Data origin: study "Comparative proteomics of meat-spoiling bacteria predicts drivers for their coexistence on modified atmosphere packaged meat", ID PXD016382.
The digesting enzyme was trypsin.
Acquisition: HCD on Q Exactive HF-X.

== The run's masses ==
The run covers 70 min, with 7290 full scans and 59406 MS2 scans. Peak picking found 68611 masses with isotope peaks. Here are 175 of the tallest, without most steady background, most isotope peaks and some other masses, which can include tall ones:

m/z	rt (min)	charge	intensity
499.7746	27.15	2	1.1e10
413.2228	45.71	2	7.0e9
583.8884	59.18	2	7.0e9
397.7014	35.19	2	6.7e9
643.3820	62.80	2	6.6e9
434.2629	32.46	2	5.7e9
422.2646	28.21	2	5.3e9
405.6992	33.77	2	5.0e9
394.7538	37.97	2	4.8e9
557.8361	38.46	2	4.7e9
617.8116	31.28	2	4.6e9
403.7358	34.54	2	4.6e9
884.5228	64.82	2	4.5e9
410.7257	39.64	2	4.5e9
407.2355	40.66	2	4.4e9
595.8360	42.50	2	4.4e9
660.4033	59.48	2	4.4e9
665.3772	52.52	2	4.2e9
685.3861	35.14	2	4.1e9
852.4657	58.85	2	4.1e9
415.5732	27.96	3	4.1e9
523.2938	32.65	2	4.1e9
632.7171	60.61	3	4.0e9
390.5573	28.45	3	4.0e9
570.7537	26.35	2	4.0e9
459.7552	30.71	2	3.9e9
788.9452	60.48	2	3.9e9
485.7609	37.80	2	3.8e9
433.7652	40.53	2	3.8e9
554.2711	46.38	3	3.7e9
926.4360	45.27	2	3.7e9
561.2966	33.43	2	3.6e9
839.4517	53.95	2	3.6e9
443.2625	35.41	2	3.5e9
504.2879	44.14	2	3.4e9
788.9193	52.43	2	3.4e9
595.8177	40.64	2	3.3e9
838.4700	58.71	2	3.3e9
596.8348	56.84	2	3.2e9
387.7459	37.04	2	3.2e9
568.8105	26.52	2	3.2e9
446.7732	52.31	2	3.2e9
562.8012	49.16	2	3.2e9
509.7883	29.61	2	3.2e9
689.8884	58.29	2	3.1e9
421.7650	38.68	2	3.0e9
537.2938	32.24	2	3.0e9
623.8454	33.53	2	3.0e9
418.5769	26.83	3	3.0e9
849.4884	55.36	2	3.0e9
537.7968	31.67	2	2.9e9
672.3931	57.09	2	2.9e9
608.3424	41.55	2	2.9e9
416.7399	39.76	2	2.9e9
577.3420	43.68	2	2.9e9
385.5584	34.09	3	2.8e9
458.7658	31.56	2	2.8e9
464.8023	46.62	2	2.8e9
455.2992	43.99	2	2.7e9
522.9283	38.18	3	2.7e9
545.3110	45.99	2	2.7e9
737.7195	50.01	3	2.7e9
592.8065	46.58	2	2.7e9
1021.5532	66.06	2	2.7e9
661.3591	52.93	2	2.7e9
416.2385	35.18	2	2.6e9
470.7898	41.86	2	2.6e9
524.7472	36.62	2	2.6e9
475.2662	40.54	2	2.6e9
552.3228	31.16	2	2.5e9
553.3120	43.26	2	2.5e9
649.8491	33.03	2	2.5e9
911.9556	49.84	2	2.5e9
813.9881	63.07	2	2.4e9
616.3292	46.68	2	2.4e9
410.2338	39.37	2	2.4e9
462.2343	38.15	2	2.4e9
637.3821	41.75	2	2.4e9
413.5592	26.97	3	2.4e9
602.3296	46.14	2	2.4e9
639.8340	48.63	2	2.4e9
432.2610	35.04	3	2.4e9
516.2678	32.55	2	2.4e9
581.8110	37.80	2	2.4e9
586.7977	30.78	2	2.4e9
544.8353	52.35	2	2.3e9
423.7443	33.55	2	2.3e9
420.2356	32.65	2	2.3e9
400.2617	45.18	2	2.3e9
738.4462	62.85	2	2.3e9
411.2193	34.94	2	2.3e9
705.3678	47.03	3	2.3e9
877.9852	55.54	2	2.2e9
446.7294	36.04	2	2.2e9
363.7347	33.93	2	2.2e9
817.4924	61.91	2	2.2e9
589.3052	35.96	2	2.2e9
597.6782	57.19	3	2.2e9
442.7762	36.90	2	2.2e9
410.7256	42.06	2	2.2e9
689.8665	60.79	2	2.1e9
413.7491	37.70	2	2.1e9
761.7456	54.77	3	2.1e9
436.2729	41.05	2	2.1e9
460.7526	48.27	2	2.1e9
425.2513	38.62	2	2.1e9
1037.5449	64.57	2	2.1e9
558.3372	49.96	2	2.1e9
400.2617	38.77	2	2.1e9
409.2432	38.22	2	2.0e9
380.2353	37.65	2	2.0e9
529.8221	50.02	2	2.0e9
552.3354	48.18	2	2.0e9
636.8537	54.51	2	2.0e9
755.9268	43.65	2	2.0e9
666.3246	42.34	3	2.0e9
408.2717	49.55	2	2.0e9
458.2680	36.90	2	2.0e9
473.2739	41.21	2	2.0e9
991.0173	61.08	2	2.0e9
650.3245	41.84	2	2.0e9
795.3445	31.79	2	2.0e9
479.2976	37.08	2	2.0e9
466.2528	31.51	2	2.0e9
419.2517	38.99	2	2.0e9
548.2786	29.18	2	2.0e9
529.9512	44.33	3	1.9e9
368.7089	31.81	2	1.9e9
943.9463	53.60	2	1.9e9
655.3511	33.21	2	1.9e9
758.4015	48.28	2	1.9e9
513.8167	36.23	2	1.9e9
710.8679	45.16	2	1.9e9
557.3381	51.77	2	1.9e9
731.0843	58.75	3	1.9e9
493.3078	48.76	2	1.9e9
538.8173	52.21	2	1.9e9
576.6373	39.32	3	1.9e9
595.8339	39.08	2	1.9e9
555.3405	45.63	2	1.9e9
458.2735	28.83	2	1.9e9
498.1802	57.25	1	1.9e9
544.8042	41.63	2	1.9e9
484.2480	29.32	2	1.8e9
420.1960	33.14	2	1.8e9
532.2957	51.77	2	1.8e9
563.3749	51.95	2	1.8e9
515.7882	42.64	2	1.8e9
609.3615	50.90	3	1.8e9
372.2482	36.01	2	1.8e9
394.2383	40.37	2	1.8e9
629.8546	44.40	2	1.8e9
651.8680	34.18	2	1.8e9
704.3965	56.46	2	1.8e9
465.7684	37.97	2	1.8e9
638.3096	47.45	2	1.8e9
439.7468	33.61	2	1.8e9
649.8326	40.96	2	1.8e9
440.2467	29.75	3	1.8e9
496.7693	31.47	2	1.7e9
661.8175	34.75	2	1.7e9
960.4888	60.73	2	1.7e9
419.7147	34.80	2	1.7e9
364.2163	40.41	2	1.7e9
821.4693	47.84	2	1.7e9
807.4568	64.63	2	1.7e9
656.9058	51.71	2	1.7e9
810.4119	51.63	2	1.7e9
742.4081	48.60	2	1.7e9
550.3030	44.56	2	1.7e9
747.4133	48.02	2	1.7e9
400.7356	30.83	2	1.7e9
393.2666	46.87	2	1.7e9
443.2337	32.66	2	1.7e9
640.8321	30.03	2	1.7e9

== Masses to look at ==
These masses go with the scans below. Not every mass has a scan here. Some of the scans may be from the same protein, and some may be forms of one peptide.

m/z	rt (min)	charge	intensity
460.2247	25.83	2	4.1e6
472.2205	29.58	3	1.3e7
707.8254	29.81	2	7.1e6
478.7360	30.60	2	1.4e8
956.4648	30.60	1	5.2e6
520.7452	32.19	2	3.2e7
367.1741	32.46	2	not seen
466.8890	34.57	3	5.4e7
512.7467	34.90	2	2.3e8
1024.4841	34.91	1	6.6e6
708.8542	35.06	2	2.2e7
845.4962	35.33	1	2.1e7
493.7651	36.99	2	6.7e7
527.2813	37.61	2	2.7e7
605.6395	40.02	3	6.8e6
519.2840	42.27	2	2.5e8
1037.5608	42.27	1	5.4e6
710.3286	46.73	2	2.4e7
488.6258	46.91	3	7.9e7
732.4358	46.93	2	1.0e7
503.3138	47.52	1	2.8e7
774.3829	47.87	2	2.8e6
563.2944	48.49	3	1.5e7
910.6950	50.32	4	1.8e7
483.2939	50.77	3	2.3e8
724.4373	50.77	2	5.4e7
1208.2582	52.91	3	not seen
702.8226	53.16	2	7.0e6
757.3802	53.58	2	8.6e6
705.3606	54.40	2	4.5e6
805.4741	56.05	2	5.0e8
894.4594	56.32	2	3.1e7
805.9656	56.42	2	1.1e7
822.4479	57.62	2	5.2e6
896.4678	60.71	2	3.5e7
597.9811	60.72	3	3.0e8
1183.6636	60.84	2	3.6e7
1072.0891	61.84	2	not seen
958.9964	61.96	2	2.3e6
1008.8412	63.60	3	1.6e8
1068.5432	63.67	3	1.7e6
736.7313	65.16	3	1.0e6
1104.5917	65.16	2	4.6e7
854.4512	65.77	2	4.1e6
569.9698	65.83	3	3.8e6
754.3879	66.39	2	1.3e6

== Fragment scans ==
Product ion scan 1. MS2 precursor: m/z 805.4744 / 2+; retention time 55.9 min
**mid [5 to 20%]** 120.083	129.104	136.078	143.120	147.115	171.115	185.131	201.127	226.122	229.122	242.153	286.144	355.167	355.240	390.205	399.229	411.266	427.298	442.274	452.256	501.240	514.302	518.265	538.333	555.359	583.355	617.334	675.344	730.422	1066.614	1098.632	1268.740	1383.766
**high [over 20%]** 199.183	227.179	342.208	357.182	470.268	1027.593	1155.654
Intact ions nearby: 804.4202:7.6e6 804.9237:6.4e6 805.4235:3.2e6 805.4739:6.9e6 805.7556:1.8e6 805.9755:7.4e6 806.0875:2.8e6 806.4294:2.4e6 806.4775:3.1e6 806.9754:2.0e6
Rank 1: LLDLGAPSIIVQNEK (very high, 99%)
Matched peaks: 129.104 -> y1-H2O, 143.120 -> LG-CO internal, 147.115 -> y1, 171.115 -> LG internal, 199.183 -> a2, 201.127 -> SI internal, 226.122 -> GAP internal, 227.179 -> b2, 229.122 -> LD internal, 242.153 -> LGA internal, 286.144 -> DLG internal, 342.208 -> b3, 357.182 -> DLGA internal, 390.205 -> y3, 399.229 -> LDLG internal, 411.266 -> PSII internal, 501.240 -> y4-NH3, 514.302 -> y9++, 518.265 -> y4, 555.359 -> a6, 583.355 -> b6, 617.334 -> y5, 730.422 -> y6, 1027.593 -> y9, 1098.632 -> y10, 1155.654 -> y11, 1268.740 -> y12, 1383.766 -> y13

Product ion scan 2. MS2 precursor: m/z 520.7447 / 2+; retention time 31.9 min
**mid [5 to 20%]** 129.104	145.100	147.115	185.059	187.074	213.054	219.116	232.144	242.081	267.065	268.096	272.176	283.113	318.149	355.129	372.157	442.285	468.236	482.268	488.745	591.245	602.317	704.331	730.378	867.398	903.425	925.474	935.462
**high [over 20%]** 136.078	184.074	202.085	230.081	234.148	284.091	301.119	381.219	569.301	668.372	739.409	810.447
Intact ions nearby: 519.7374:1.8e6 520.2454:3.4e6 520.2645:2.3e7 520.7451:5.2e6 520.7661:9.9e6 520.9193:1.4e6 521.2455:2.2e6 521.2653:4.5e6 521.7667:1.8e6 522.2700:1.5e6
Rank 1: M[+15.9949]YQC[+57.0215]GLPR (high, 90%)
Matched peaks: 136.078 -> immonium Y, 272.176 -> y2, 283.113 -> a2, 442.285 -> y4, 602.317 -> y5, 730.378 -> y6

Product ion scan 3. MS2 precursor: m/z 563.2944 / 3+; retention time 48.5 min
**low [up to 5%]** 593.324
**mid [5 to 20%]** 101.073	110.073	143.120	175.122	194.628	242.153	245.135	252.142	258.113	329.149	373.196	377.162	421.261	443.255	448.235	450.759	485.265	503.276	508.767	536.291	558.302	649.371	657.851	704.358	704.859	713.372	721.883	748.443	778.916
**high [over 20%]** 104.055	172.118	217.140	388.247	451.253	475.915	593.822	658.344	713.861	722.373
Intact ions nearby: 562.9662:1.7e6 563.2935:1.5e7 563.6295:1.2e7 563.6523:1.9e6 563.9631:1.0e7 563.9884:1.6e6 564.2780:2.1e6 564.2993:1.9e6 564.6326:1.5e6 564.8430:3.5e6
Rank 1: MLQEAVDGLIDN[+0.9840]GRR (very high, 99%)
Matched peaks: 101.073 -> immonium Q, 104.055 -> immonium M, 175.122 -> y1, 194.628 -> y3++, 217.140 -> a2, 242.153 -> LQ internal, 245.135 -> b2, 252.142 -> y4++, 258.113 -> QE internal, 329.149 -> QEA internal, 373.196 -> b3, 388.247 -> y3, 451.253 -> y8++, 485.265 -> y4-H2O, 503.276 -> y4, 508.767 -> y9++, 558.302 -> y10++, 593.822 -> y11++, 658.344 -> y12++, 713.861 -> y13-NH3++, 722.373 -> y13++, 778.916 -> y14++

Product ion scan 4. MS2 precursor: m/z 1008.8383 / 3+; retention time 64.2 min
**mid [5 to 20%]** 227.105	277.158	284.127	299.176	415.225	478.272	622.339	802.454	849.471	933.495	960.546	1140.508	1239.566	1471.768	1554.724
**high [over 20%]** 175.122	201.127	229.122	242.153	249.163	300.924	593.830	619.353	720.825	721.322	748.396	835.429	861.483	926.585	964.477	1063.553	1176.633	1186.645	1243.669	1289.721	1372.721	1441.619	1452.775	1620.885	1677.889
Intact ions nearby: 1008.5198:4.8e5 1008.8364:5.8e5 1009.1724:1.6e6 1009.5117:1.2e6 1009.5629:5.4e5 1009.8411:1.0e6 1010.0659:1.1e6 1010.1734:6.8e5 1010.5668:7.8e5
Rank 1: ETNDGSDHGLLVSDIVEGPEVIETLTER (high, 90%)
Matched peaks: 175.122 -> y1, 284.127 -> EGP internal, 415.225 -> LVSD internal, 593.830 -> y10++, 619.353 -> y5, 622.339 -> y11++, 720.825 -> b14++, 748.396 -> y6, 861.483 -> y7, 960.546 -> y8, 1186.645 -> y10, 1243.669 -> y11, 1372.721 -> y12, 1471.768 -> y13

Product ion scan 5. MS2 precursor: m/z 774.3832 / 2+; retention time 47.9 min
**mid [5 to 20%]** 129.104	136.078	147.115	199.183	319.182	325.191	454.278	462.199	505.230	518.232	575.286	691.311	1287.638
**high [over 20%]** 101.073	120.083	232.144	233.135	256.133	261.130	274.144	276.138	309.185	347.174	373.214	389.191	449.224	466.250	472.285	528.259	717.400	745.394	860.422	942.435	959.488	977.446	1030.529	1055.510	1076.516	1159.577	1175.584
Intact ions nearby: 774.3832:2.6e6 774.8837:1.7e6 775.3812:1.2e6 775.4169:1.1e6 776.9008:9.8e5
Rank 1: M[+15.9949]LQEAVDGLIDN[+0.9840]GR (very high, 99%)
Matched peaks: 101.073 -> immonium Q, 232.144 -> y2, 233.135 -> a2, 261.130 -> b2, 325.191 -> b3-CH4SO, 347.174 -> y3, 389.191 -> b3, 462.199 -> y4, 518.232 -> b4, 575.286 -> y5, 745.394 -> y7, 860.422 -> y8, 959.488 -> y9, 1030.529 -> y10, 1159.577 -> y11, 1287.638 -> y12

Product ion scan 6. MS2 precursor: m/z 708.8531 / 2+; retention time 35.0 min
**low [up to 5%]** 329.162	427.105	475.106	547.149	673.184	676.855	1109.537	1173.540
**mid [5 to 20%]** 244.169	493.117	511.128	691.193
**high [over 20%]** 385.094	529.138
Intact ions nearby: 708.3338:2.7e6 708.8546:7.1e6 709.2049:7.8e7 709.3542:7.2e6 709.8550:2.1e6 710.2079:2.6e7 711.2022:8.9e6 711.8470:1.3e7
Rank 1: RGDPLM[+15.9949]DGSIDPK (low, 60%)
Matched peaks: 244.169 -> y2, 329.162 -> b3, 1173.540 -> b11

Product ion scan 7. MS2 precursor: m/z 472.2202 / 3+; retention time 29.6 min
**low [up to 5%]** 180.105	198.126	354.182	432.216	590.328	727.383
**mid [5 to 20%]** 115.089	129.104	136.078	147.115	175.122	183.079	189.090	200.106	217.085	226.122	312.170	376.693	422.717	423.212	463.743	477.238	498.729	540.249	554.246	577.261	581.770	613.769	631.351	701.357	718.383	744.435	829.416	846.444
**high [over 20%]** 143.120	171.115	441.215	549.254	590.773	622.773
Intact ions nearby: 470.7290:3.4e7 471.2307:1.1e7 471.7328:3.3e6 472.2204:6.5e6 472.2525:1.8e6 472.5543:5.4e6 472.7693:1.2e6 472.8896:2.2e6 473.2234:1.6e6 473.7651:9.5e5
Rank 1: GLM[+15.9949]TDEERYER (very high, 99%)
Matched peaks: 136.078 -> immonium Y, 143.120 -> a2, 171.115 -> b2, 175.122 -> y1, 189.090 -> TD-CO internal, 217.085 -> TD internal, 312.170 -> y4++, 376.693 -> y5++, 441.215 -> y6++, 498.729 -> y7++, 540.249 -> y8-H2O++, 549.254 -> y8++, 590.773 -> y9-CH4SO++, 613.769 -> y9-H2O++, 622.773 -> y9++

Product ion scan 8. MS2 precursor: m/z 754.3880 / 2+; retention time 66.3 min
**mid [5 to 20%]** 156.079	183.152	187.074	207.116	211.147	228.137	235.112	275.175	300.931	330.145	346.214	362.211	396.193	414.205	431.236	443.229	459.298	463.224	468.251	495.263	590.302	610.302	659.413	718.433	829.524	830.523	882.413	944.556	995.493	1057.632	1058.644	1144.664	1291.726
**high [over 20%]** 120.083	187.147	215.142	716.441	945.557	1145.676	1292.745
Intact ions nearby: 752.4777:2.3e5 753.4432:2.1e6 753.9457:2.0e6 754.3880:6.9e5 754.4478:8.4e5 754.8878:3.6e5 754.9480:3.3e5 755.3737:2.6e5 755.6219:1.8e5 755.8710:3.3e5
Rank 1: EGLNVLEYFISSH (very high, 99%)
Matched peaks: 120.083 -> immonium F, 156.079 -> y1, 187.074 -> b2, 330.145 -> y3, 396.193 -> b4-H2O, 414.205 -> b4, 443.229 -> y4, 495.263 -> b5-H2O, 590.302 -> y5, 882.413 -> y7, 995.493 -> y8

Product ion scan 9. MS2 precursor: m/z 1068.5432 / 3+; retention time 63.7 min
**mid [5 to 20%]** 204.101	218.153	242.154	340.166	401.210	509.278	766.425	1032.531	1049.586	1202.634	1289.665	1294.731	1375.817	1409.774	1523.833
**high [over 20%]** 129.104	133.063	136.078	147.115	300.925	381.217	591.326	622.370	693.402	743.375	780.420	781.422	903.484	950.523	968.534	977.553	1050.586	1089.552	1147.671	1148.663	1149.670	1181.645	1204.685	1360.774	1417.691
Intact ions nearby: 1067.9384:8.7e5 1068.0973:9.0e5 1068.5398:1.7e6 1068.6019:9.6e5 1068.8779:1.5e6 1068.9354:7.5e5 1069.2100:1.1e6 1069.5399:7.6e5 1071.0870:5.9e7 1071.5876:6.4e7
Rank 1: DLSTGSEVEVGEAVGIVAAQ[+0.9840]SIGEPGTQLTMR with an M+1 precursor (very low, 30%) or DLSTGSEVEVGEAVGIVAAQSIGEPGTQLTMR with an M+2 precursor (very low, 25%)
The 1 Da shift has two readings: isotope or deamidation.
Matched peaks (first sequence): 903.484 -> y8, 1032.531 -> y9, 1089.552 -> y10, 1202.634 -> y11, 1289.665 -> y12

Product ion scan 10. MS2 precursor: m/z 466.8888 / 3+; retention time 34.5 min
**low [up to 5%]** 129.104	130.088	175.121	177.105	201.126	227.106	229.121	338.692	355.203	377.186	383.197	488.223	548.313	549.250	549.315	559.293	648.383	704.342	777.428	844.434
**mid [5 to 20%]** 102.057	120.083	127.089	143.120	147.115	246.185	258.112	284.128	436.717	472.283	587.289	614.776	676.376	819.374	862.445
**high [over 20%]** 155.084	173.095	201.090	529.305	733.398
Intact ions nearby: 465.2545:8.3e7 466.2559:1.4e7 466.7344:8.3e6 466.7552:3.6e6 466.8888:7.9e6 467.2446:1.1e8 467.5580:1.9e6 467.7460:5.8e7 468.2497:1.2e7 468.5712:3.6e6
Relative to scan 7, the neutral mass is about 15.99 Da lighter. Shared peaks include that scan's y1 and y8++. Moved by the same mass, divided by the ion's charge: that scan's y9++ to 614.776.
Rank 1: GLMTDEERYER (high, 90%)
Matched peaks: 143.120 -> a2, 175.121 -> y1, 549.250 -> y8++, 614.776 -> y9++

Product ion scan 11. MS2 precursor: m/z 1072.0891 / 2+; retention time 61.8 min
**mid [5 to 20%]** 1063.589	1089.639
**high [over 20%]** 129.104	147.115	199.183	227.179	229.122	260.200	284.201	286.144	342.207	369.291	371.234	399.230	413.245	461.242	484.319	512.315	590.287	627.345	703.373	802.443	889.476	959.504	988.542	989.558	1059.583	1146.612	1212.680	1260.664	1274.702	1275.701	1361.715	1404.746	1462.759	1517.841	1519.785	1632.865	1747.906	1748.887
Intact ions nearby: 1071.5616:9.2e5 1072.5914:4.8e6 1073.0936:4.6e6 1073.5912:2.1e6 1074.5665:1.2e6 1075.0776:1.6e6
Rank 1: LLDAVDLEGEVTELKEELK (very high, 99%)
Matched peaks: 129.104 -> y1-H2O, 147.115 -> y1, 199.183 -> a2, 227.179 -> b2, 260.200 -> y2, 286.144 -> DAV internal, 342.207 -> b3, 371.234 -> y3-H2O, 399.230 -> LDAV internal, 413.245 -> b4, 484.319 -> a5, 512.315 -> b5, 627.345 -> b6, 989.558 -> y8, 1274.702 -> y11, 1275.701 -> y11 iso1
Likely also present: IIGIDLGTTNSAVSVLEGGEAK [z=2] - 284.201 -> b3, 461.242 -> y5, 590.287 -> y6, 703.373 -> y7, 802.443 -> y8, 889.476 -> y9, 988.542 -> y10, 1059.583 -> y11, 1146.612 -> y12, 1260.664 -> y13, 1361.715 -> y14, 1462.759 -> y15, 1519.785 -> y16, 1632.865 -> y17, 1747.906 -> y18

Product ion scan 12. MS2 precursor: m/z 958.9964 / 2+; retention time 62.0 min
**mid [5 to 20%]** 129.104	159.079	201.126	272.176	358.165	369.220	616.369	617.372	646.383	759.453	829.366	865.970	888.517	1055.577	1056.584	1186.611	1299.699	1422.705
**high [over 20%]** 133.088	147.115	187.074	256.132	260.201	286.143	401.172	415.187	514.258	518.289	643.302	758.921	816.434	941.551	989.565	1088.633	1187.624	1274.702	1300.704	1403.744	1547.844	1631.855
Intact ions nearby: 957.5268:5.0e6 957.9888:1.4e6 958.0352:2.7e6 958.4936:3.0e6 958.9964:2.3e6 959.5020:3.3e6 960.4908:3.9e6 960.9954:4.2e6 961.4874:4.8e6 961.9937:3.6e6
Compared with scan 11, this peptide measures about 226.19 Da lighter. Recurring here: that scan's y1, y2, y8 and y11.
Rank 1: DAVDLEGEVTELKEELK (very high, 99%)
Matched peaks: 129.104 -> y1-H2O, 147.115 -> y1, 159.079 -> a2, 187.074 -> b2, 201.126 -> VT internal, 260.201 -> y2, 286.143 -> b3, 358.165 -> DLE internal, 401.172 -> b4, 415.187 -> DLEG internal, 514.258 -> b5, 518.289 -> y4, 643.302 -> b6, 646.383 -> y5, 758.921 -> y13++, 816.434 -> y14++, 829.366 -> b8, 865.970 -> y15++, 888.517 -> y7, 989.565 -> y8, 1088.633 -> y9, 1274.702 -> y11, 1403.744 -> y12, 1631.855 -> y14

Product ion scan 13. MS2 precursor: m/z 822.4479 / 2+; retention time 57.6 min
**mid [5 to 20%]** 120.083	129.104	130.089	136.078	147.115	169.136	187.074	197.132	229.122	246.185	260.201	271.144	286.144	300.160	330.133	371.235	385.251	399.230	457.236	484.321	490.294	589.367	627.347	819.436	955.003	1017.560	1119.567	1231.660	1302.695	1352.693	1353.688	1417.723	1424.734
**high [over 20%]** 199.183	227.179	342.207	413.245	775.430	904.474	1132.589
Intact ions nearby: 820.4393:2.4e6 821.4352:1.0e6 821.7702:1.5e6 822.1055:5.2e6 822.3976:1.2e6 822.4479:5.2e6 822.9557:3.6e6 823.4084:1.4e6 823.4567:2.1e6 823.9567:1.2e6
Compared with scan 11, the neutral mass is about 499.28 Da lighter. The peaks in common include that scan's b2, b3, b4, b6, y1 and y2. Moved by the same mass: scan 11's y11 to 775.430 (y7 here).
Rank 1: LLDAVDLEGEVTELK (high, 90%)
Matched peaks: 129.104 -> y1-H2O, 130.089 -> y1-NH3, 147.115 -> y1, 187.074 -> DA internal, 199.183 -> a2, 227.179 -> b2, 229.122 -> LD internal, 260.201 -> y2, 286.144 -> DAV internal, 300.160 -> LDA internal, 342.207 -> b3, 371.235 -> y3-H2O, 385.251 -> a4, 399.230 -> LDAV internal, 413.245 -> b4, 457.236 -> VDLE internal, 490.294 -> y4, 589.367 -> y5, 627.347 -> b6, 775.430 -> y7, 904.474 -> y8, 1017.560 -> y9, 1132.589 -> y10, 1231.660 -> y11, 1302.695 -> y12, 1417.723 -> y13

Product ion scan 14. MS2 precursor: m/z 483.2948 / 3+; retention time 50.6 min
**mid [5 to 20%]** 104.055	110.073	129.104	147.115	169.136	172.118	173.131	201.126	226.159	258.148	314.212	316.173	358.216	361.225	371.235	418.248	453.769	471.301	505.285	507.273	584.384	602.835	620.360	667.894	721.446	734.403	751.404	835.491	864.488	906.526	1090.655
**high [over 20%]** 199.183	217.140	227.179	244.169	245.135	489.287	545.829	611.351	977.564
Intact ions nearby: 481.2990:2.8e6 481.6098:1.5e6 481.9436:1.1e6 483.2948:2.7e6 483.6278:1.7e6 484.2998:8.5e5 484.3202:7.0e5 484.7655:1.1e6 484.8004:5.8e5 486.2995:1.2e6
Rank 1: ILMLAANHILNPK (very high, 99%)
Matched peaks: 104.055 -> immonium M, 110.073 -> immonium H, 129.104 -> y1-H2O, 147.115 -> y1, 199.183 -> a2, 217.140 -> LM-CO internal, 226.159 -> y2-H2O, 227.179 -> b2, 244.169 -> y2, 245.135 -> LM internal, 316.173 -> MLA internal, 358.216 -> b3, 361.225 -> y6++, 418.248 -> y7++, 453.769 -> y8++, 471.301 -> b4, 489.287 -> b9++, 545.829 -> b10++, 584.384 -> y5, 602.835 -> y11-NH3++, 611.351 -> y11++, 667.894 -> y12++, 721.446 -> y6, 835.491 -> y7, 864.488 -> b8, 906.526 -> y8, 977.564 -> b9, 1090.655 -> b10

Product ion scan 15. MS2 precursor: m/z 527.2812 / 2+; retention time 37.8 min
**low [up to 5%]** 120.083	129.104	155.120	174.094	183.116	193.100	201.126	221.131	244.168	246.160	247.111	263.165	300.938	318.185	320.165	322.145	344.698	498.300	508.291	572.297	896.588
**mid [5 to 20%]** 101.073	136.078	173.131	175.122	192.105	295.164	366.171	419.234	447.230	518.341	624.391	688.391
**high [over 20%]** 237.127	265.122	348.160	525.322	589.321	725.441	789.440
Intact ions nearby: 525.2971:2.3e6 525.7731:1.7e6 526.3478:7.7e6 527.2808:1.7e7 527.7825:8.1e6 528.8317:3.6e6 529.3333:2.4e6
Rank 1: TYTVPM[+15.9949]VAR (very high, 99%)
Matched peaks: 136.078 -> immonium Y, 173.131 -> TV-CO internal, 175.122 -> y1, 183.116 -> TV-H2O internal, 201.126 -> TV internal, 237.127 -> a2, 246.160 -> y2, 247.111 -> b2-H2O, 263.165 -> y5-CH4SO++, 265.122 -> b2, 295.164 -> y5++, 344.698 -> y6++, 348.160 -> b3-H2O, 366.171 -> b3, 447.230 -> b4-H2O, 525.322 -> y5-CH4SO, 572.297 -> y5-NH3, 589.321 -> y5, 624.391 -> y6-CH4SO, 688.391 -> y6, 725.441 -> y7-CH4SO, 789.440 -> y7

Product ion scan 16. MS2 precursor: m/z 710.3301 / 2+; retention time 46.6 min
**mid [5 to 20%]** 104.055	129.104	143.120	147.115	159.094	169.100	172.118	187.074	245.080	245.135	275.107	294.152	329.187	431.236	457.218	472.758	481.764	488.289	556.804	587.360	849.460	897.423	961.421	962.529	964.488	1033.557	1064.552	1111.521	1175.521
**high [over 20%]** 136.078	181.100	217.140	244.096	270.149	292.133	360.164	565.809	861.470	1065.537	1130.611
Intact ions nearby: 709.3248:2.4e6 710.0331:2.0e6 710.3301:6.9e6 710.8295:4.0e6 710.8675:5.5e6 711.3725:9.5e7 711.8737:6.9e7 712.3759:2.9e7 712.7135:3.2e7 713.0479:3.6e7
Rank 1: MLDVNNFEYM[+15.9949]K (very high, 99%)
Matched peaks: 104.055 -> immonium M, 129.104 -> y1-H2O, 136.078 -> immonium Y, 147.115 -> y1, 217.140 -> a2, 245.135 -> b2, 294.152 -> y2, 360.164 -> b3, 457.218 -> y3, 897.423 -> y7-CH4SO, 961.421 -> y7, 1111.521 -> y9-CH4SO, 1175.521 -> y9

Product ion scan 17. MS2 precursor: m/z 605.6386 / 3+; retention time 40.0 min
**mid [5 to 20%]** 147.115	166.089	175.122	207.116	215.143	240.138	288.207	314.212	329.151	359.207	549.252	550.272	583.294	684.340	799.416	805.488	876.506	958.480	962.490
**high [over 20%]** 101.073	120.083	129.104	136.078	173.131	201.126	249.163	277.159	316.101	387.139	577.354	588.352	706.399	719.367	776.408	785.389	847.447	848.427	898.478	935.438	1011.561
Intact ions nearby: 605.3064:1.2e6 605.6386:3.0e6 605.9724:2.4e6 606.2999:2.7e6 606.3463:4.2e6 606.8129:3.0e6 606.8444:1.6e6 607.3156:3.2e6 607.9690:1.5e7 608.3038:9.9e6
Rank 1: EKYGQSFQAGMGAEAIK (high, 90%)
Matched peaks: 120.083 -> immonium F, 136.078 -> immonium Y, 147.115 -> y1, 240.138 -> b2-H2O, 314.212 -> y3-NH3, 719.367 -> y7, 776.408 -> y8, 847.447 -> y9, 958.480 -> y10-NH3

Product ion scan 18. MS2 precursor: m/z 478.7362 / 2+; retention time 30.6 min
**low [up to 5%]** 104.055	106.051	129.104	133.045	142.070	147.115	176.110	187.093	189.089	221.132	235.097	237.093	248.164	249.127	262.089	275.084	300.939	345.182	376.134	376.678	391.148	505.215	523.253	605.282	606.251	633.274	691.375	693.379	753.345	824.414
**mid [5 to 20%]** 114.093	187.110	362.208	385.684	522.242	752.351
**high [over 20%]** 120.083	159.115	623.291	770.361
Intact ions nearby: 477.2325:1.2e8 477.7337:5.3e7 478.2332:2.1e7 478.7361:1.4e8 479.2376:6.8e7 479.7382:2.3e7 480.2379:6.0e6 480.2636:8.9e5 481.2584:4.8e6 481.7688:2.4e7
Rank 1: SVFTC[+57.0215]NTK (very high, 99%)
Matched peaks: 120.083 -> immonium F, 129.104 -> y1-H2O, 133.045 -> immonium C(cam), 147.115 -> y1, 159.115 -> a2, 187.110 -> b2, 221.132 -> FT-CO internal, 248.164 -> y2, 249.127 -> FT internal, 262.089 -> TC[+57.0215] internal, 275.084 -> C[+57.0215]N internal, 345.182 -> y3-NH3, 362.208 -> y3, 376.134 -> TC[+57.0215]N internal, 376.678 -> y6-H2O++, 385.684 -> y6++, 505.215 -> y4-NH3, 522.242 -> y4, 605.282 -> y5-H2O, 623.291 -> y5, 752.351 -> y6-H2O, 770.361 -> y6

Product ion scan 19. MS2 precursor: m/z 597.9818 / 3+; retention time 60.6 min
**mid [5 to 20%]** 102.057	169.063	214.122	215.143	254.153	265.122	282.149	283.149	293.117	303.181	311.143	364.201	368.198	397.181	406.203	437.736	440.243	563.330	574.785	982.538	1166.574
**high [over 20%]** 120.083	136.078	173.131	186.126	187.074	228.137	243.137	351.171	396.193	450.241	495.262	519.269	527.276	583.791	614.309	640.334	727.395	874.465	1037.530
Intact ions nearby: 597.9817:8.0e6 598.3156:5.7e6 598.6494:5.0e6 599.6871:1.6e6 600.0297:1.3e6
Compared with scan 8, this peptide measures about 284.16 Da heavier. Shared peaks include that scan's b2. Shifted by that mass: scan 8's y1 to 440.243 (y4 here), y3 to 614.309 (y6 here), y4 to 727.395 (y7 here), y5 to 874.465 (y8 here), y7 to 1166.574 (y10 here).
Rank 1: EGLNVLEYFISSHGAR (very high, 99%)
Matched peaks: 102.057 -> a1, 120.083 -> immonium F, 136.078 -> immonium Y, 169.063 -> b2-H2O, 186.126 -> NV-CO internal, 187.074 -> b2, 214.122 -> NV internal, 215.143 -> LE-CO internal, 228.137 -> LN internal, 243.137 -> LE internal, 265.122 -> EY-CO internal, 282.149 -> b3-H2O, 283.149 -> YF-CO internal, 293.117 -> EY internal, 303.181 -> y3, 311.143 -> YF internal, 364.201 -> y7++, 396.193 -> b4-H2O, 397.181 -> b4-NH3, 406.203 -> LEY internal, 437.736 -> y8++, 440.243 -> y4, 495.262 -> b5-H2O, 519.269 -> y9++, 527.276 -> y5, 574.785 -> y10-H2O++, 583.791 -> y10++, 614.309 -> y6, 640.334 -> y11++, 727.395 -> y7, 874.465 -> y8, 1037.530 -> y9, 1166.574 -> y10

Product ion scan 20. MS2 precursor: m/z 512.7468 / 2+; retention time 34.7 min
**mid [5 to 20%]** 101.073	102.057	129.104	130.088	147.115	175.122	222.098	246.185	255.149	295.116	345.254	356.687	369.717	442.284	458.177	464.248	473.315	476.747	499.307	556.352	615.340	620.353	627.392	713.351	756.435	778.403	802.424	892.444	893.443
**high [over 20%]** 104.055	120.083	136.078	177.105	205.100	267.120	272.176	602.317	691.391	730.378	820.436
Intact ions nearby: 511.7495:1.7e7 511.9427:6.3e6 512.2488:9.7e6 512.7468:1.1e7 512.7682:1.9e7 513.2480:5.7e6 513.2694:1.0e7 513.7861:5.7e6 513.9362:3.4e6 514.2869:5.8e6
Relative to scan 2, this peptide measures about 16.00 Da lighter. Recurring here: scan 2's y2, y4, y5 and y6.
Rank 1: MYQC[+57.0215]GLPR (very high, 99%)
Matched peaks: 101.073 -> immonium Q, 104.055 -> immonium M, 136.078 -> immonium Y, 175.122 -> y1, 255.149 -> y2-NH3, 267.120 -> a2, 272.176 -> y2, 295.116 -> b2, 442.284 -> y4, 602.317 -> y5, 713.351 -> y6-NH3, 730.378 -> y6, 893.443 -> y7

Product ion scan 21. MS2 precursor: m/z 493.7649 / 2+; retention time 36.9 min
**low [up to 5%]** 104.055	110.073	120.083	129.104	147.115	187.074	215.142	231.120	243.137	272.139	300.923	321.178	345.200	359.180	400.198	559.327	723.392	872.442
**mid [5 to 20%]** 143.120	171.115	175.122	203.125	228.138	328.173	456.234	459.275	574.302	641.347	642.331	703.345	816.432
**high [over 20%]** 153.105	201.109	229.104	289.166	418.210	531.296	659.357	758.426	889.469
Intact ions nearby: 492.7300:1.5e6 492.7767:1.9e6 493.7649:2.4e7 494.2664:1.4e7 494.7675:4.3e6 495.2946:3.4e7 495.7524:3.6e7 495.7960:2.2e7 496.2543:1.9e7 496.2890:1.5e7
Rank 1: PMVQLEGGR (very high, 99%)
Matched peaks: 104.055 -> immonium M, 175.122 -> y1, 187.074 -> EG internal, 201.109 -> a2, 203.125 -> MV-CO internal, 215.142 -> LE-CO internal, 228.138 -> VQ internal, 229.104 -> b2, 231.120 -> MV internal, 243.137 -> LE internal, 272.139 -> y3-NH3, 289.166 -> y3, 321.178 -> y6-H2O++, 328.173 -> b3, 359.180 -> MVQ internal, 400.198 -> y4-H2O, 418.210 -> y4, 456.234 -> b4, 531.296 -> y5, 641.347 -> y6-H2O, 642.331 -> y6-NH3, 659.357 -> y6, 758.426 -> y7, 872.442 -> y8-NH3, 889.469 -> y8

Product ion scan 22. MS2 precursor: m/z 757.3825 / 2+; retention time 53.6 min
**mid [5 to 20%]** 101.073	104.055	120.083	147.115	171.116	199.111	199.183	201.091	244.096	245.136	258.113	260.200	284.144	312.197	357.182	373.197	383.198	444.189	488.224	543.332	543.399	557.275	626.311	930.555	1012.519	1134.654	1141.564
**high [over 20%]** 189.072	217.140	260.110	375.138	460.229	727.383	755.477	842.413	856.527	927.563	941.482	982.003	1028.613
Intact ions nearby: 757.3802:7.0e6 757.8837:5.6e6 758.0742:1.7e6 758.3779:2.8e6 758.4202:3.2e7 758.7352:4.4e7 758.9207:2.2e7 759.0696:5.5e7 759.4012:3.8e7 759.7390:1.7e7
Rank 1: MLQEAVDGLIDN[-17.0265]GR (moderate, 70%)
Matched peaks: 101.073 -> immonium Q, 104.055 -> immonium M, 217.140 -> a2, 245.136 -> b2, 373.197 -> b3, 444.189 -> y4, 557.275 -> y5, 626.311 -> y12-H2O++, 727.383 -> y7, 842.413 -> y8, 941.482 -> y9, 1012.519 -> y10, 1141.564 -> y11

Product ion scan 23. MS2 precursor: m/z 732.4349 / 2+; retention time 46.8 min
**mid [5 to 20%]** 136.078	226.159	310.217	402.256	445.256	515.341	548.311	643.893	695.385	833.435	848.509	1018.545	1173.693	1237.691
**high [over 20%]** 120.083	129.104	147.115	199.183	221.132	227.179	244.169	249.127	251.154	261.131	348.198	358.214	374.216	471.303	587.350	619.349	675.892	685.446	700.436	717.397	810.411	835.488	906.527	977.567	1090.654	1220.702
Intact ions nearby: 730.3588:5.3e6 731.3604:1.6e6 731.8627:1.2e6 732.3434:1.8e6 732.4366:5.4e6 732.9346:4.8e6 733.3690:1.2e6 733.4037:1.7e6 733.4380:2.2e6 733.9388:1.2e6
Against scan 14, this peptide measures about 15.99 Da heavier. The peaks in common include that scan's b2, y1, y2, y7 and y8. Moved by the same mass, divided by the ion's charge: that scan's b3 to 374.216, y11++ to 619.349, y12++ to 675.892.
Rank 1: ILM[+15.9949]LAANHILNPK (very high, 99%)
Matched peaks: 129.104 -> y1-H2O, 147.115 -> y1, 199.183 -> a2, 226.159 -> y2-H2O, 227.179 -> b2, 244.169 -> y2, 251.154 -> HI internal, 261.131 -> LM[+15.9949] internal, 310.217 -> b3-CH4SO, 358.214 -> y3, 374.216 -> b3, 445.256 -> y8-NH3++, 471.303 -> y4, 587.350 -> y11-CH4SO++, 619.349 -> y11++, 643.893 -> y12-CH4SO++, 675.892 -> y12++, 700.436 -> prec-CH4SO++, 835.488 -> y7, 906.527 -> y8, 977.567 -> y9, 1090.654 -> y10, 1173.693 -> y11-CH4SO, 1220.702 -> b11, 1237.691 -> y11

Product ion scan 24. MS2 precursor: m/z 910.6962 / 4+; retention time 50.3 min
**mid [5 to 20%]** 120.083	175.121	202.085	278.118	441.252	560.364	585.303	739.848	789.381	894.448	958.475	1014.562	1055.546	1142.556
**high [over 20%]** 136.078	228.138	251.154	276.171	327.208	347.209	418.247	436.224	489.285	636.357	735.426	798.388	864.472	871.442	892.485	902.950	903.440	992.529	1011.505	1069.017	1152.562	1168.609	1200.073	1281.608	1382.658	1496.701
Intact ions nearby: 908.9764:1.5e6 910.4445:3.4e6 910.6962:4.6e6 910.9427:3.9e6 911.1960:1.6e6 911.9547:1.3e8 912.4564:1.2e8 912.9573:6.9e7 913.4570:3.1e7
Rank 1: LHPLVC[+57.0215]TAYNADFDGDQM[+15.9949]AVHVPLSPEAQAEAR with an M+1 precursor (high, 85%)
Matched peaks: 120.083 -> immonium F, 136.078 -> immonium Y, 175.121 -> y1, 251.154 -> b2, 436.224 -> y8++, 560.364 -> b5, 585.303 -> b10++, 871.442 -> y8, 892.485 -> b8, 894.448 -> prec-CH4SO++++, 958.475 -> y9, 1011.505 -> y19++, 1055.546 -> b9, 1069.017 -> y20++, 1142.556 -> y21++, 1152.562 -> b10-NH3, 1168.609 -> y11, 1200.073 -> y22++

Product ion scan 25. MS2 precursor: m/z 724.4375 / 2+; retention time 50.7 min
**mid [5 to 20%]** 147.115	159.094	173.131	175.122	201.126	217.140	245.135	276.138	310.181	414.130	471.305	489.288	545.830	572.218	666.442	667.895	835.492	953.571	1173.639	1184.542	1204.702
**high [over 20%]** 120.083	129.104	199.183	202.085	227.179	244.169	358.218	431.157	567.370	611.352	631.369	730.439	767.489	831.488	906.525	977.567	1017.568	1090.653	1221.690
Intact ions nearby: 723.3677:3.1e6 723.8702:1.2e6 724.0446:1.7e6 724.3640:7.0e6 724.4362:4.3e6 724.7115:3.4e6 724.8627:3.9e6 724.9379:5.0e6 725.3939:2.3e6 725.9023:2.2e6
Same neutral mass as scan 14, in a different charge state and at about the same time. Recurring here: scan 14's b10, b10++, y1, y2, y7, y8, y11++ and y12++.
Rank 1: ILMLAANHILNPK (very high, 99%)
Matched peaks: 129.104 -> y1-H2O, 147.115 -> y1, 199.183 -> a2, 217.140 -> LM-CO internal, 227.179 -> b2, 244.169 -> y2, 245.135 -> LM internal, 358.218 -> b3, 471.305 -> b4, 489.288 -> b9++, 545.830 -> b10++, 611.352 -> y11++, 667.895 -> y12++, 835.492 -> y7, 906.525 -> y8, 977.567 -> b9, 1090.653 -> b10, 1204.702 -> b11, 1221.690 -> y11
Likely also present: SNNDWTVPM[+15.9949]VIR [z=2] - 175.122 -> y1, 202.085 -> b2, 431.157 -> b4, 631.369 -> y5, 730.439 -> y6, 831.488 -> y7, 1017.568 -> y8

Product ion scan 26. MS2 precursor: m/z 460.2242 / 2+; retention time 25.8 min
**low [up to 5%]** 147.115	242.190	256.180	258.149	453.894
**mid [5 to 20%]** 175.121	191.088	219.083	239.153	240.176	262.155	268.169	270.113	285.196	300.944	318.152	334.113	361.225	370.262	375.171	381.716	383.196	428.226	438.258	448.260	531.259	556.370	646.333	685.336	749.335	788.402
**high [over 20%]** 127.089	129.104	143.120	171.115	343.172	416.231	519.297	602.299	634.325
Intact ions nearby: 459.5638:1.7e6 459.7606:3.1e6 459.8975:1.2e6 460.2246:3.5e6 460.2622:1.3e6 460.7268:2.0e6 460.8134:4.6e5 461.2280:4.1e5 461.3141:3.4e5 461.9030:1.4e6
Rank 1: GLM[+15.9949]ADPSGR (very high, 99%)
Matched peaks: 143.120 -> a2, 171.115 -> b2, 175.121 -> y1, 191.088 -> M[+15.9949]A-CO internal, 219.083 -> M[+15.9949]A internal, 318.152 -> b3, 334.113 -> M[+15.9949]AD internal, 343.172 -> y7-CH4SO++, 375.171 -> y7++, 416.231 -> y4, 428.226 -> prec-CH4SO++, 531.259 -> y5, 602.299 -> y6, 685.336 -> y7-CH4SO, 749.335 -> y7

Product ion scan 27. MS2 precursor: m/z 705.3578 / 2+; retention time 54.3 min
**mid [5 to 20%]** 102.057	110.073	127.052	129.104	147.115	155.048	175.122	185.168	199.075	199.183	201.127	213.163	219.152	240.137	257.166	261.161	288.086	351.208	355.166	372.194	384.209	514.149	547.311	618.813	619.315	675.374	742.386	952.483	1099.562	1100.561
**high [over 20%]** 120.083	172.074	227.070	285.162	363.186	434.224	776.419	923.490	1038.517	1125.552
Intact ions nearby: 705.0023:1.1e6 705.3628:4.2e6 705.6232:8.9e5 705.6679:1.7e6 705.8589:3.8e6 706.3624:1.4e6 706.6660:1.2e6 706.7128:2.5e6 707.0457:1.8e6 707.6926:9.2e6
Rank 1: GNISN[+0.9840]FTQLAGMR (very high, 99%)
Matched peaks: 120.083 -> immonium F, 155.048 -> b2-NH3, 172.074 -> b2, 175.122 -> y1, 201.127 -> IS internal, 257.166 -> a3, 285.162 -> b3, 355.166 -> b4-NH3, 363.186 -> y3, 372.194 -> b4, 434.224 -> y4, 547.311 -> y5, 675.374 -> y6, 776.419 -> y7, 923.490 -> y8, 1038.517 -> y9, 1125.552 -> y10

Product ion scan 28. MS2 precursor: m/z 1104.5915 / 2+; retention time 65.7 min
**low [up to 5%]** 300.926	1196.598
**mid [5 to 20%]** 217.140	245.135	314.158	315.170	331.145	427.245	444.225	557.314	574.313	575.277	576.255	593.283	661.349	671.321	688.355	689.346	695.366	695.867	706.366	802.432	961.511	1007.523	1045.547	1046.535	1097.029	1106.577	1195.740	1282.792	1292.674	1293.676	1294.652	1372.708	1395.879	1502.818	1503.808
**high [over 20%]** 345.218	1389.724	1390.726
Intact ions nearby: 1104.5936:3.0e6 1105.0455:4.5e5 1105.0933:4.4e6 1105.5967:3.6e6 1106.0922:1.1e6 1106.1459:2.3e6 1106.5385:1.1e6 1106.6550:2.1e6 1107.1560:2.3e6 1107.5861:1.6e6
Rank 1: MIFNSILPPSFPYLNEPTK (high, 90%)
Matched peaks: 217.140 -> a2, 245.135 -> b2, 315.170 -> NSI internal, 345.218 -> y3, 575.277 -> b5-H2O, 576.255 -> b5-NH3, 593.283 -> b5, 688.355 -> b6-H2O, 689.346 -> b6-NH3, 695.366 -> y12++, 695.867 -> y12++ iso1, 706.366 -> b6, 802.432 -> b7-NH3, 961.511 -> y8, 1292.674 -> y11, 1293.676 -> y11 iso1, 1372.708 -> y12-NH3, 1389.724 -> y12, 1502.818 -> y13, 1503.808 -> y13 iso1

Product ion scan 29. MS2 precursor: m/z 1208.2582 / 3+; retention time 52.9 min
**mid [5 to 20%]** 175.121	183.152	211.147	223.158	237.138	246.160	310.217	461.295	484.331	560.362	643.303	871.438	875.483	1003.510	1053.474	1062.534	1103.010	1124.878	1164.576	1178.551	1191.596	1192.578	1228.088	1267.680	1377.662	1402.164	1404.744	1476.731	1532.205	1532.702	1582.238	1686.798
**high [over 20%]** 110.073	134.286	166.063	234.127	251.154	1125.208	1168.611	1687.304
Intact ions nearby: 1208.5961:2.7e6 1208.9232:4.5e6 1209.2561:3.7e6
Rank 1: LHPLVC[+57.0215]TAYNADFDGDQMAVHVPLSPEAQAEAR (high, 90%)
Matched peaks: 110.073 -> immonium H, 175.121 -> y1, 183.152 -> PL-CO internal, 211.147 -> PL internal, 223.158 -> a2, 237.138 -> VH internal, 246.160 -> y2, 251.154 -> b2, 310.217 -> PLV internal, 461.295 -> b4, 560.362 -> b5, 871.438 -> y8, 1003.510 -> y19++, 1124.878 -> y31+++, 1125.208 -> y31+++ iso1, 1168.611 -> y11, 1178.551 -> b21++, 1228.088 -> b22++, 1267.680 -> y12, 1404.744 -> y13, 1532.205 -> y28++, 1532.702 -> y28++ iso1, 1686.798 -> y31++, 1687.304 -> y31++ iso1

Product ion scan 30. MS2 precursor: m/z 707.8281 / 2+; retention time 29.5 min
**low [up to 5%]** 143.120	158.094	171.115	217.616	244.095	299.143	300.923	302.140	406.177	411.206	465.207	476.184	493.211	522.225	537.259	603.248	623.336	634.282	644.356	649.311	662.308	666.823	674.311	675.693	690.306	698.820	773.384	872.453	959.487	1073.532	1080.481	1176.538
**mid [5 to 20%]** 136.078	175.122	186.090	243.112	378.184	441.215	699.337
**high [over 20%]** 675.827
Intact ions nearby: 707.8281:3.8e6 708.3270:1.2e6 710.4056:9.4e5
The same neutral mass as scan 7, at another charge and at about the same time. Recurring here: that scan's b2, y1 and y6++.
Rank 1: GLM[+15.9949]TDEERYER (high, 90%)
Matched peaks: 136.078 -> immonium Y, 143.120 -> a2, 158.094 -> y1-NH3, 171.115 -> b2, 175.122 -> y1, 441.215 -> y6++, 623.336 -> y4, 698.820 -> prec-H2O++, 1080.481 -> y8-NH3

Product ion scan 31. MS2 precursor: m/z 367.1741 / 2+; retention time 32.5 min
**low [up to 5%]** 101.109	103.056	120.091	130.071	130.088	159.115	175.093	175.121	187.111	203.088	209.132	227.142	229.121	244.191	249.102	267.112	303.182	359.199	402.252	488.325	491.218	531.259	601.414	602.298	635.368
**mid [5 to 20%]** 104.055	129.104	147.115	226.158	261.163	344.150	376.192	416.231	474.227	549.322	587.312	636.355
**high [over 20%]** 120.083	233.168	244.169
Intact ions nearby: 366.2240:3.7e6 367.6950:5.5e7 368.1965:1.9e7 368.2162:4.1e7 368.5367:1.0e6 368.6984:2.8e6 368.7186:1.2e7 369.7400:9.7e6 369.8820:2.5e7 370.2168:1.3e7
Relative to scan 26, the neutral mass is about 186.10 Da lighter. Shared peaks include that scan's y1, y4, y5 and y6.
Rank 1: MADPSGR (low, 60%)
Matched peaks: 104.055 -> immonium M, 175.093 -> a2, 175.121 -> y1, 203.088 -> b2, 416.231 -> y4, 531.259 -> y5, 602.298 -> y6

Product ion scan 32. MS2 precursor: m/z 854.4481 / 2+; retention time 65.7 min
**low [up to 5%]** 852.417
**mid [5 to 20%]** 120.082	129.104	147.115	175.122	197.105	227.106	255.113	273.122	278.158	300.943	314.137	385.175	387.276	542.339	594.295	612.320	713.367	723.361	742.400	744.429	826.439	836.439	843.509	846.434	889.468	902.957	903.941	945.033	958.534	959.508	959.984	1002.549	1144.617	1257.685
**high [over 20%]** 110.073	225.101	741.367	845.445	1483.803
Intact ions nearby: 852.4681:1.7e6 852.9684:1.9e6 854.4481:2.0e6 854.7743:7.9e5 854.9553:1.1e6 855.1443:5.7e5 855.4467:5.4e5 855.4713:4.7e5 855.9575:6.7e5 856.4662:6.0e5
Rank 1: HSPEIWDVLEDVIR (very high, 99%)
Matched peaks: 110.073 -> immonium H, 175.122 -> y1, 197.105 -> a2, 225.101 -> b2, 227.106 -> PE internal, 314.137 -> SPE internal, 387.276 -> y3, 742.400 -> y12++, 744.429 -> y6, 843.509 -> y7, 845.445 -> prec-H2O++, 958.534 -> y8, 1144.617 -> y9, 1257.685 -> y10, 1483.803 -> y12

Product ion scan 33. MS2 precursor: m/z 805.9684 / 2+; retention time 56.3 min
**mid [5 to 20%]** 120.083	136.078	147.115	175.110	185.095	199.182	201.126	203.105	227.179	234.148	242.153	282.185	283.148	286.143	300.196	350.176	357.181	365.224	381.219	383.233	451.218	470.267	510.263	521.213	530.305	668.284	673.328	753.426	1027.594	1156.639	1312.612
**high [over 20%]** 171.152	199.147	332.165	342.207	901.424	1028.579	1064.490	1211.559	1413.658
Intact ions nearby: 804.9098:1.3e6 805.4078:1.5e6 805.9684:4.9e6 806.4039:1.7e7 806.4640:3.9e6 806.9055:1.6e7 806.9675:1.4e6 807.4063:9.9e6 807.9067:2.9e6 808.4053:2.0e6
Rank 1: LLDLGAPSIIVQN[+0.9840]EK (very low, 30%) or LLDLGAPSIIVQ[+0.9840]NEK (very low, 20%)
The fragments leave the site open.
Matched peaks (first sequence): 147.115 -> y1, 199.182 -> a2, 227.179 -> b2, 342.207 -> b3, 1028.579 -> y9, 1156.639 -> y11

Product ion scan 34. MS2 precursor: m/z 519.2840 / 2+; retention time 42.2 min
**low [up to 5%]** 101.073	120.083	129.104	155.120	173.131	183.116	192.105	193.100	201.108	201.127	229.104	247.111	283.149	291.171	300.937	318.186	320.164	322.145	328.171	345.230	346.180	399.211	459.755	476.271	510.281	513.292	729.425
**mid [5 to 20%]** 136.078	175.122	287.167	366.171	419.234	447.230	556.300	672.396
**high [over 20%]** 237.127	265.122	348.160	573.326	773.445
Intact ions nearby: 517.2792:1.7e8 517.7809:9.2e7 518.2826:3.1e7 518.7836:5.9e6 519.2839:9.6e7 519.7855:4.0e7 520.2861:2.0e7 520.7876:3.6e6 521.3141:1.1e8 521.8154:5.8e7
Relative to scan 15, this peptide measures about 15.99 Da lighter. Recurring here: that scan's b2, b3 and y1. Moved by the same mass, divided by the ion's charge: that scan's y5 to 573.326, y5++ to 287.167, y6 to 672.396, y7 to 773.445.
Rank 1: TYTVPMVAR (very high, 99%)
Matched peaks: 136.078 -> immonium Y, 173.131 -> TV-CO internal, 175.122 -> y1, 183.116 -> TV-H2O internal, 201.108 -> PM-CO internal, 201.127 -> TV internal, 229.104 -> PM internal, 237.127 -> a2, 247.111 -> b2-H2O, 265.122 -> b2, 287.167 -> y5++, 328.171 -> VPM internal, 345.230 -> y3, 348.160 -> b3-H2O, 366.171 -> b3, 399.211 -> PMVA internal, 447.230 -> b4-H2O, 459.755 -> y8-H2O++, 476.271 -> y4, 510.281 -> prec-H2O++, 556.300 -> y5-NH3, 573.326 -> y5, 672.396 -> y6, 773.445 -> y7

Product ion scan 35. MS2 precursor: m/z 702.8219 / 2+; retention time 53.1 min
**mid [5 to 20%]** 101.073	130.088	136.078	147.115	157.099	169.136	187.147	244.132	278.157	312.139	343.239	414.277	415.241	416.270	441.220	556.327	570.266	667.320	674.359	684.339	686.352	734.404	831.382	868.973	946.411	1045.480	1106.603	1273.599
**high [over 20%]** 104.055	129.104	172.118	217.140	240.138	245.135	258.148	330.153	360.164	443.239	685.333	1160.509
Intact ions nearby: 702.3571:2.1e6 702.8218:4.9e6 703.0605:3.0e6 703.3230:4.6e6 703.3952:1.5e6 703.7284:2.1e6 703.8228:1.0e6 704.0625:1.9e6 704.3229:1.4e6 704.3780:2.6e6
Against scan 16, the neutral mass is about 15.02 Da lighter. Shared peaks include scan 16's b2, b3 and y1. Shifted by that mass: that scan's y7 to 946.411, y9 to 1160.509.
Rank 1: MLDVN[+0.9840]NFEYMK (very high, 98%)
Matched peaks: 104.055 -> immonium M, 129.104 -> y1-H2O, 130.088 -> y1-NH3, 136.078 -> immonium Y, 147.115 -> y1, 217.140 -> a2, 245.135 -> b2, 278.157 -> y2, 360.164 -> b3, 441.220 -> y3, 570.266 -> y4, 831.382 -> y6, 946.411 -> y7, 1045.480 -> y8, 1160.509 -> y9, 1273.599 -> y10

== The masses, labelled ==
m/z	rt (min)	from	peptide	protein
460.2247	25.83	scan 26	GLM[+15.9949]ADPSGR	rpoC
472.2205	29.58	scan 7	GLM[+15.9949]TDEERYER	rpoC
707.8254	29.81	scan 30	GLM[+15.9949]TDEERYER	rpoC
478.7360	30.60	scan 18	SVFTC[+57.0215]NTK	rpoC
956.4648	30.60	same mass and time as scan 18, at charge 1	SVFTC[+57.0215]NTK	rpoC
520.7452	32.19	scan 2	M[+15.9949]YQC[+57.0215]GLPR	rpoC
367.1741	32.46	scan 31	MADPSGR (uncertain)	rpoC, if the peptide is right
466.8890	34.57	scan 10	GLMTDEERYER	rpoC
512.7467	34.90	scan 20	MYQC[+57.0215]GLPR	rpoC
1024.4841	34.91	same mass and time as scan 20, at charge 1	MYQC[+57.0215]GLPR	rpoC
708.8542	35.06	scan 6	RGDPLM[+15.9949]DGSIDPK (uncertain)	rpoC, if the peptide is right
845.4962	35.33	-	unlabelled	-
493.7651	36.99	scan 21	PMVQLEGGR	rpoC
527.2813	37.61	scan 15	TYTVPM[+15.9949]VAR	rpoC
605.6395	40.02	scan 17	EKYGQSFQAGMGAEAIK	rpoC
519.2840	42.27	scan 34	TYTVPMVAR	rpoC
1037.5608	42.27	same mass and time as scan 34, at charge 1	TYTVPMVAR	rpoC
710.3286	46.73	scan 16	MLDVNNFEYM[+15.9949]K	rpoC
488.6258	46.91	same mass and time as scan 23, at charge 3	ILM[+15.9949]LAANHILNPK	rpoC
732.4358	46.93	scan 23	ILM[+15.9949]LAANHILNPK	rpoC
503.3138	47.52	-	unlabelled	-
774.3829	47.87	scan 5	M[+15.9949]LQEAVDGLIDN[+0.9840]GR	rpoC
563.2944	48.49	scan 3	MLQEAVDGLIDN[+0.9840]GRR	rpoC
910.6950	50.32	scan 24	LHPLVC[+57.0215]TAYNADFDGDQM[+15.9949]AVHVPLSPEAQAEAR with an M+1 precursor	rpoC
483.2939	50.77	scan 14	ILMLAANHILNPK	rpoC
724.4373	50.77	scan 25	ILMLAANHILNPK	rpoC
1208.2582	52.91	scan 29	LHPLVC[+57.0215]TAYNADFDGDQMAVHVPLSPEAQAEAR	rpoC
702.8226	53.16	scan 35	MLDVN[+0.9840]NFEYMK	rpoC
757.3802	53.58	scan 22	MLQEAVDGLIDN[-17.0265]GR (uncertain)	rpoC, if the peptide is right
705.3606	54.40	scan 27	GNISN[+0.9840]FTQLAGMR	rpoC
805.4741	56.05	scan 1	LLDLGAPSIIVQNEK	rpoC
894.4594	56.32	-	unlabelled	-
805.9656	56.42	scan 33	LLDLGAPSIIVQN[+0.9840]EK (only a guess)	rpoC, if the peptide is right
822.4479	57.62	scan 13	LLDAVDLEGEVTELK	rpoC
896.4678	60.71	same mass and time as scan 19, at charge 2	EGLNVLEYFISSHGAR	rpoC
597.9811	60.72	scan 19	EGLNVLEYFISSHGAR	rpoC
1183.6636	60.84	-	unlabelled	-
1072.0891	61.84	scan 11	LLDAVDLEGEVTELKEELK	rpoC
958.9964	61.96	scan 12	DAVDLEGEVTELKEELK	rpoC
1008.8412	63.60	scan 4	ETNDGSDHGLLVSDIVEGPEVIETLTER	rpoC
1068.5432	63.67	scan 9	DLSTGSEVEVGEAVGIVAAQ[+0.9840]SIGEPGTQLTMR with an M+1 precursor (only a guess)	rpoC, if the peptide is right
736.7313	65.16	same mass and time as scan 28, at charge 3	MIFNSILPPSFPYLNEPTK	rpoC
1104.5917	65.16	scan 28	MIFNSILPPSFPYLNEPTK	rpoC
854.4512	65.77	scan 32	HSPEIWDVLEDVIR	rpoC
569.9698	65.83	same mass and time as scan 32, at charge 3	HSPEIWDVLEDVIR	rpoC
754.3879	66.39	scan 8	EGLNVLEYFISSH	rpoC

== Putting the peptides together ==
- Scans 1, 2, 3, 4, 5, 7, 8, 10, 11, 12, 13, 14, 15, 16, 17, 18, 19, 20, 21, 23, 24, 25, 26, 27, 28, 29, 30, 32, 34 and 35: 22 peptides of DNA-directed RNA polymerase subunit beta' (rpoC, P77839). These scans cover residues 1-11, 160-176, 178-196, 240-248, 271-285, 287-301, 352-359, 393-406, 438-483, 565-583, 690-700, 736-757, 769-784, 815-842, 888-895 and 1001-1009 of its 1053 residues. Scans 6, 9, 22, 31 and 33 may belong here too.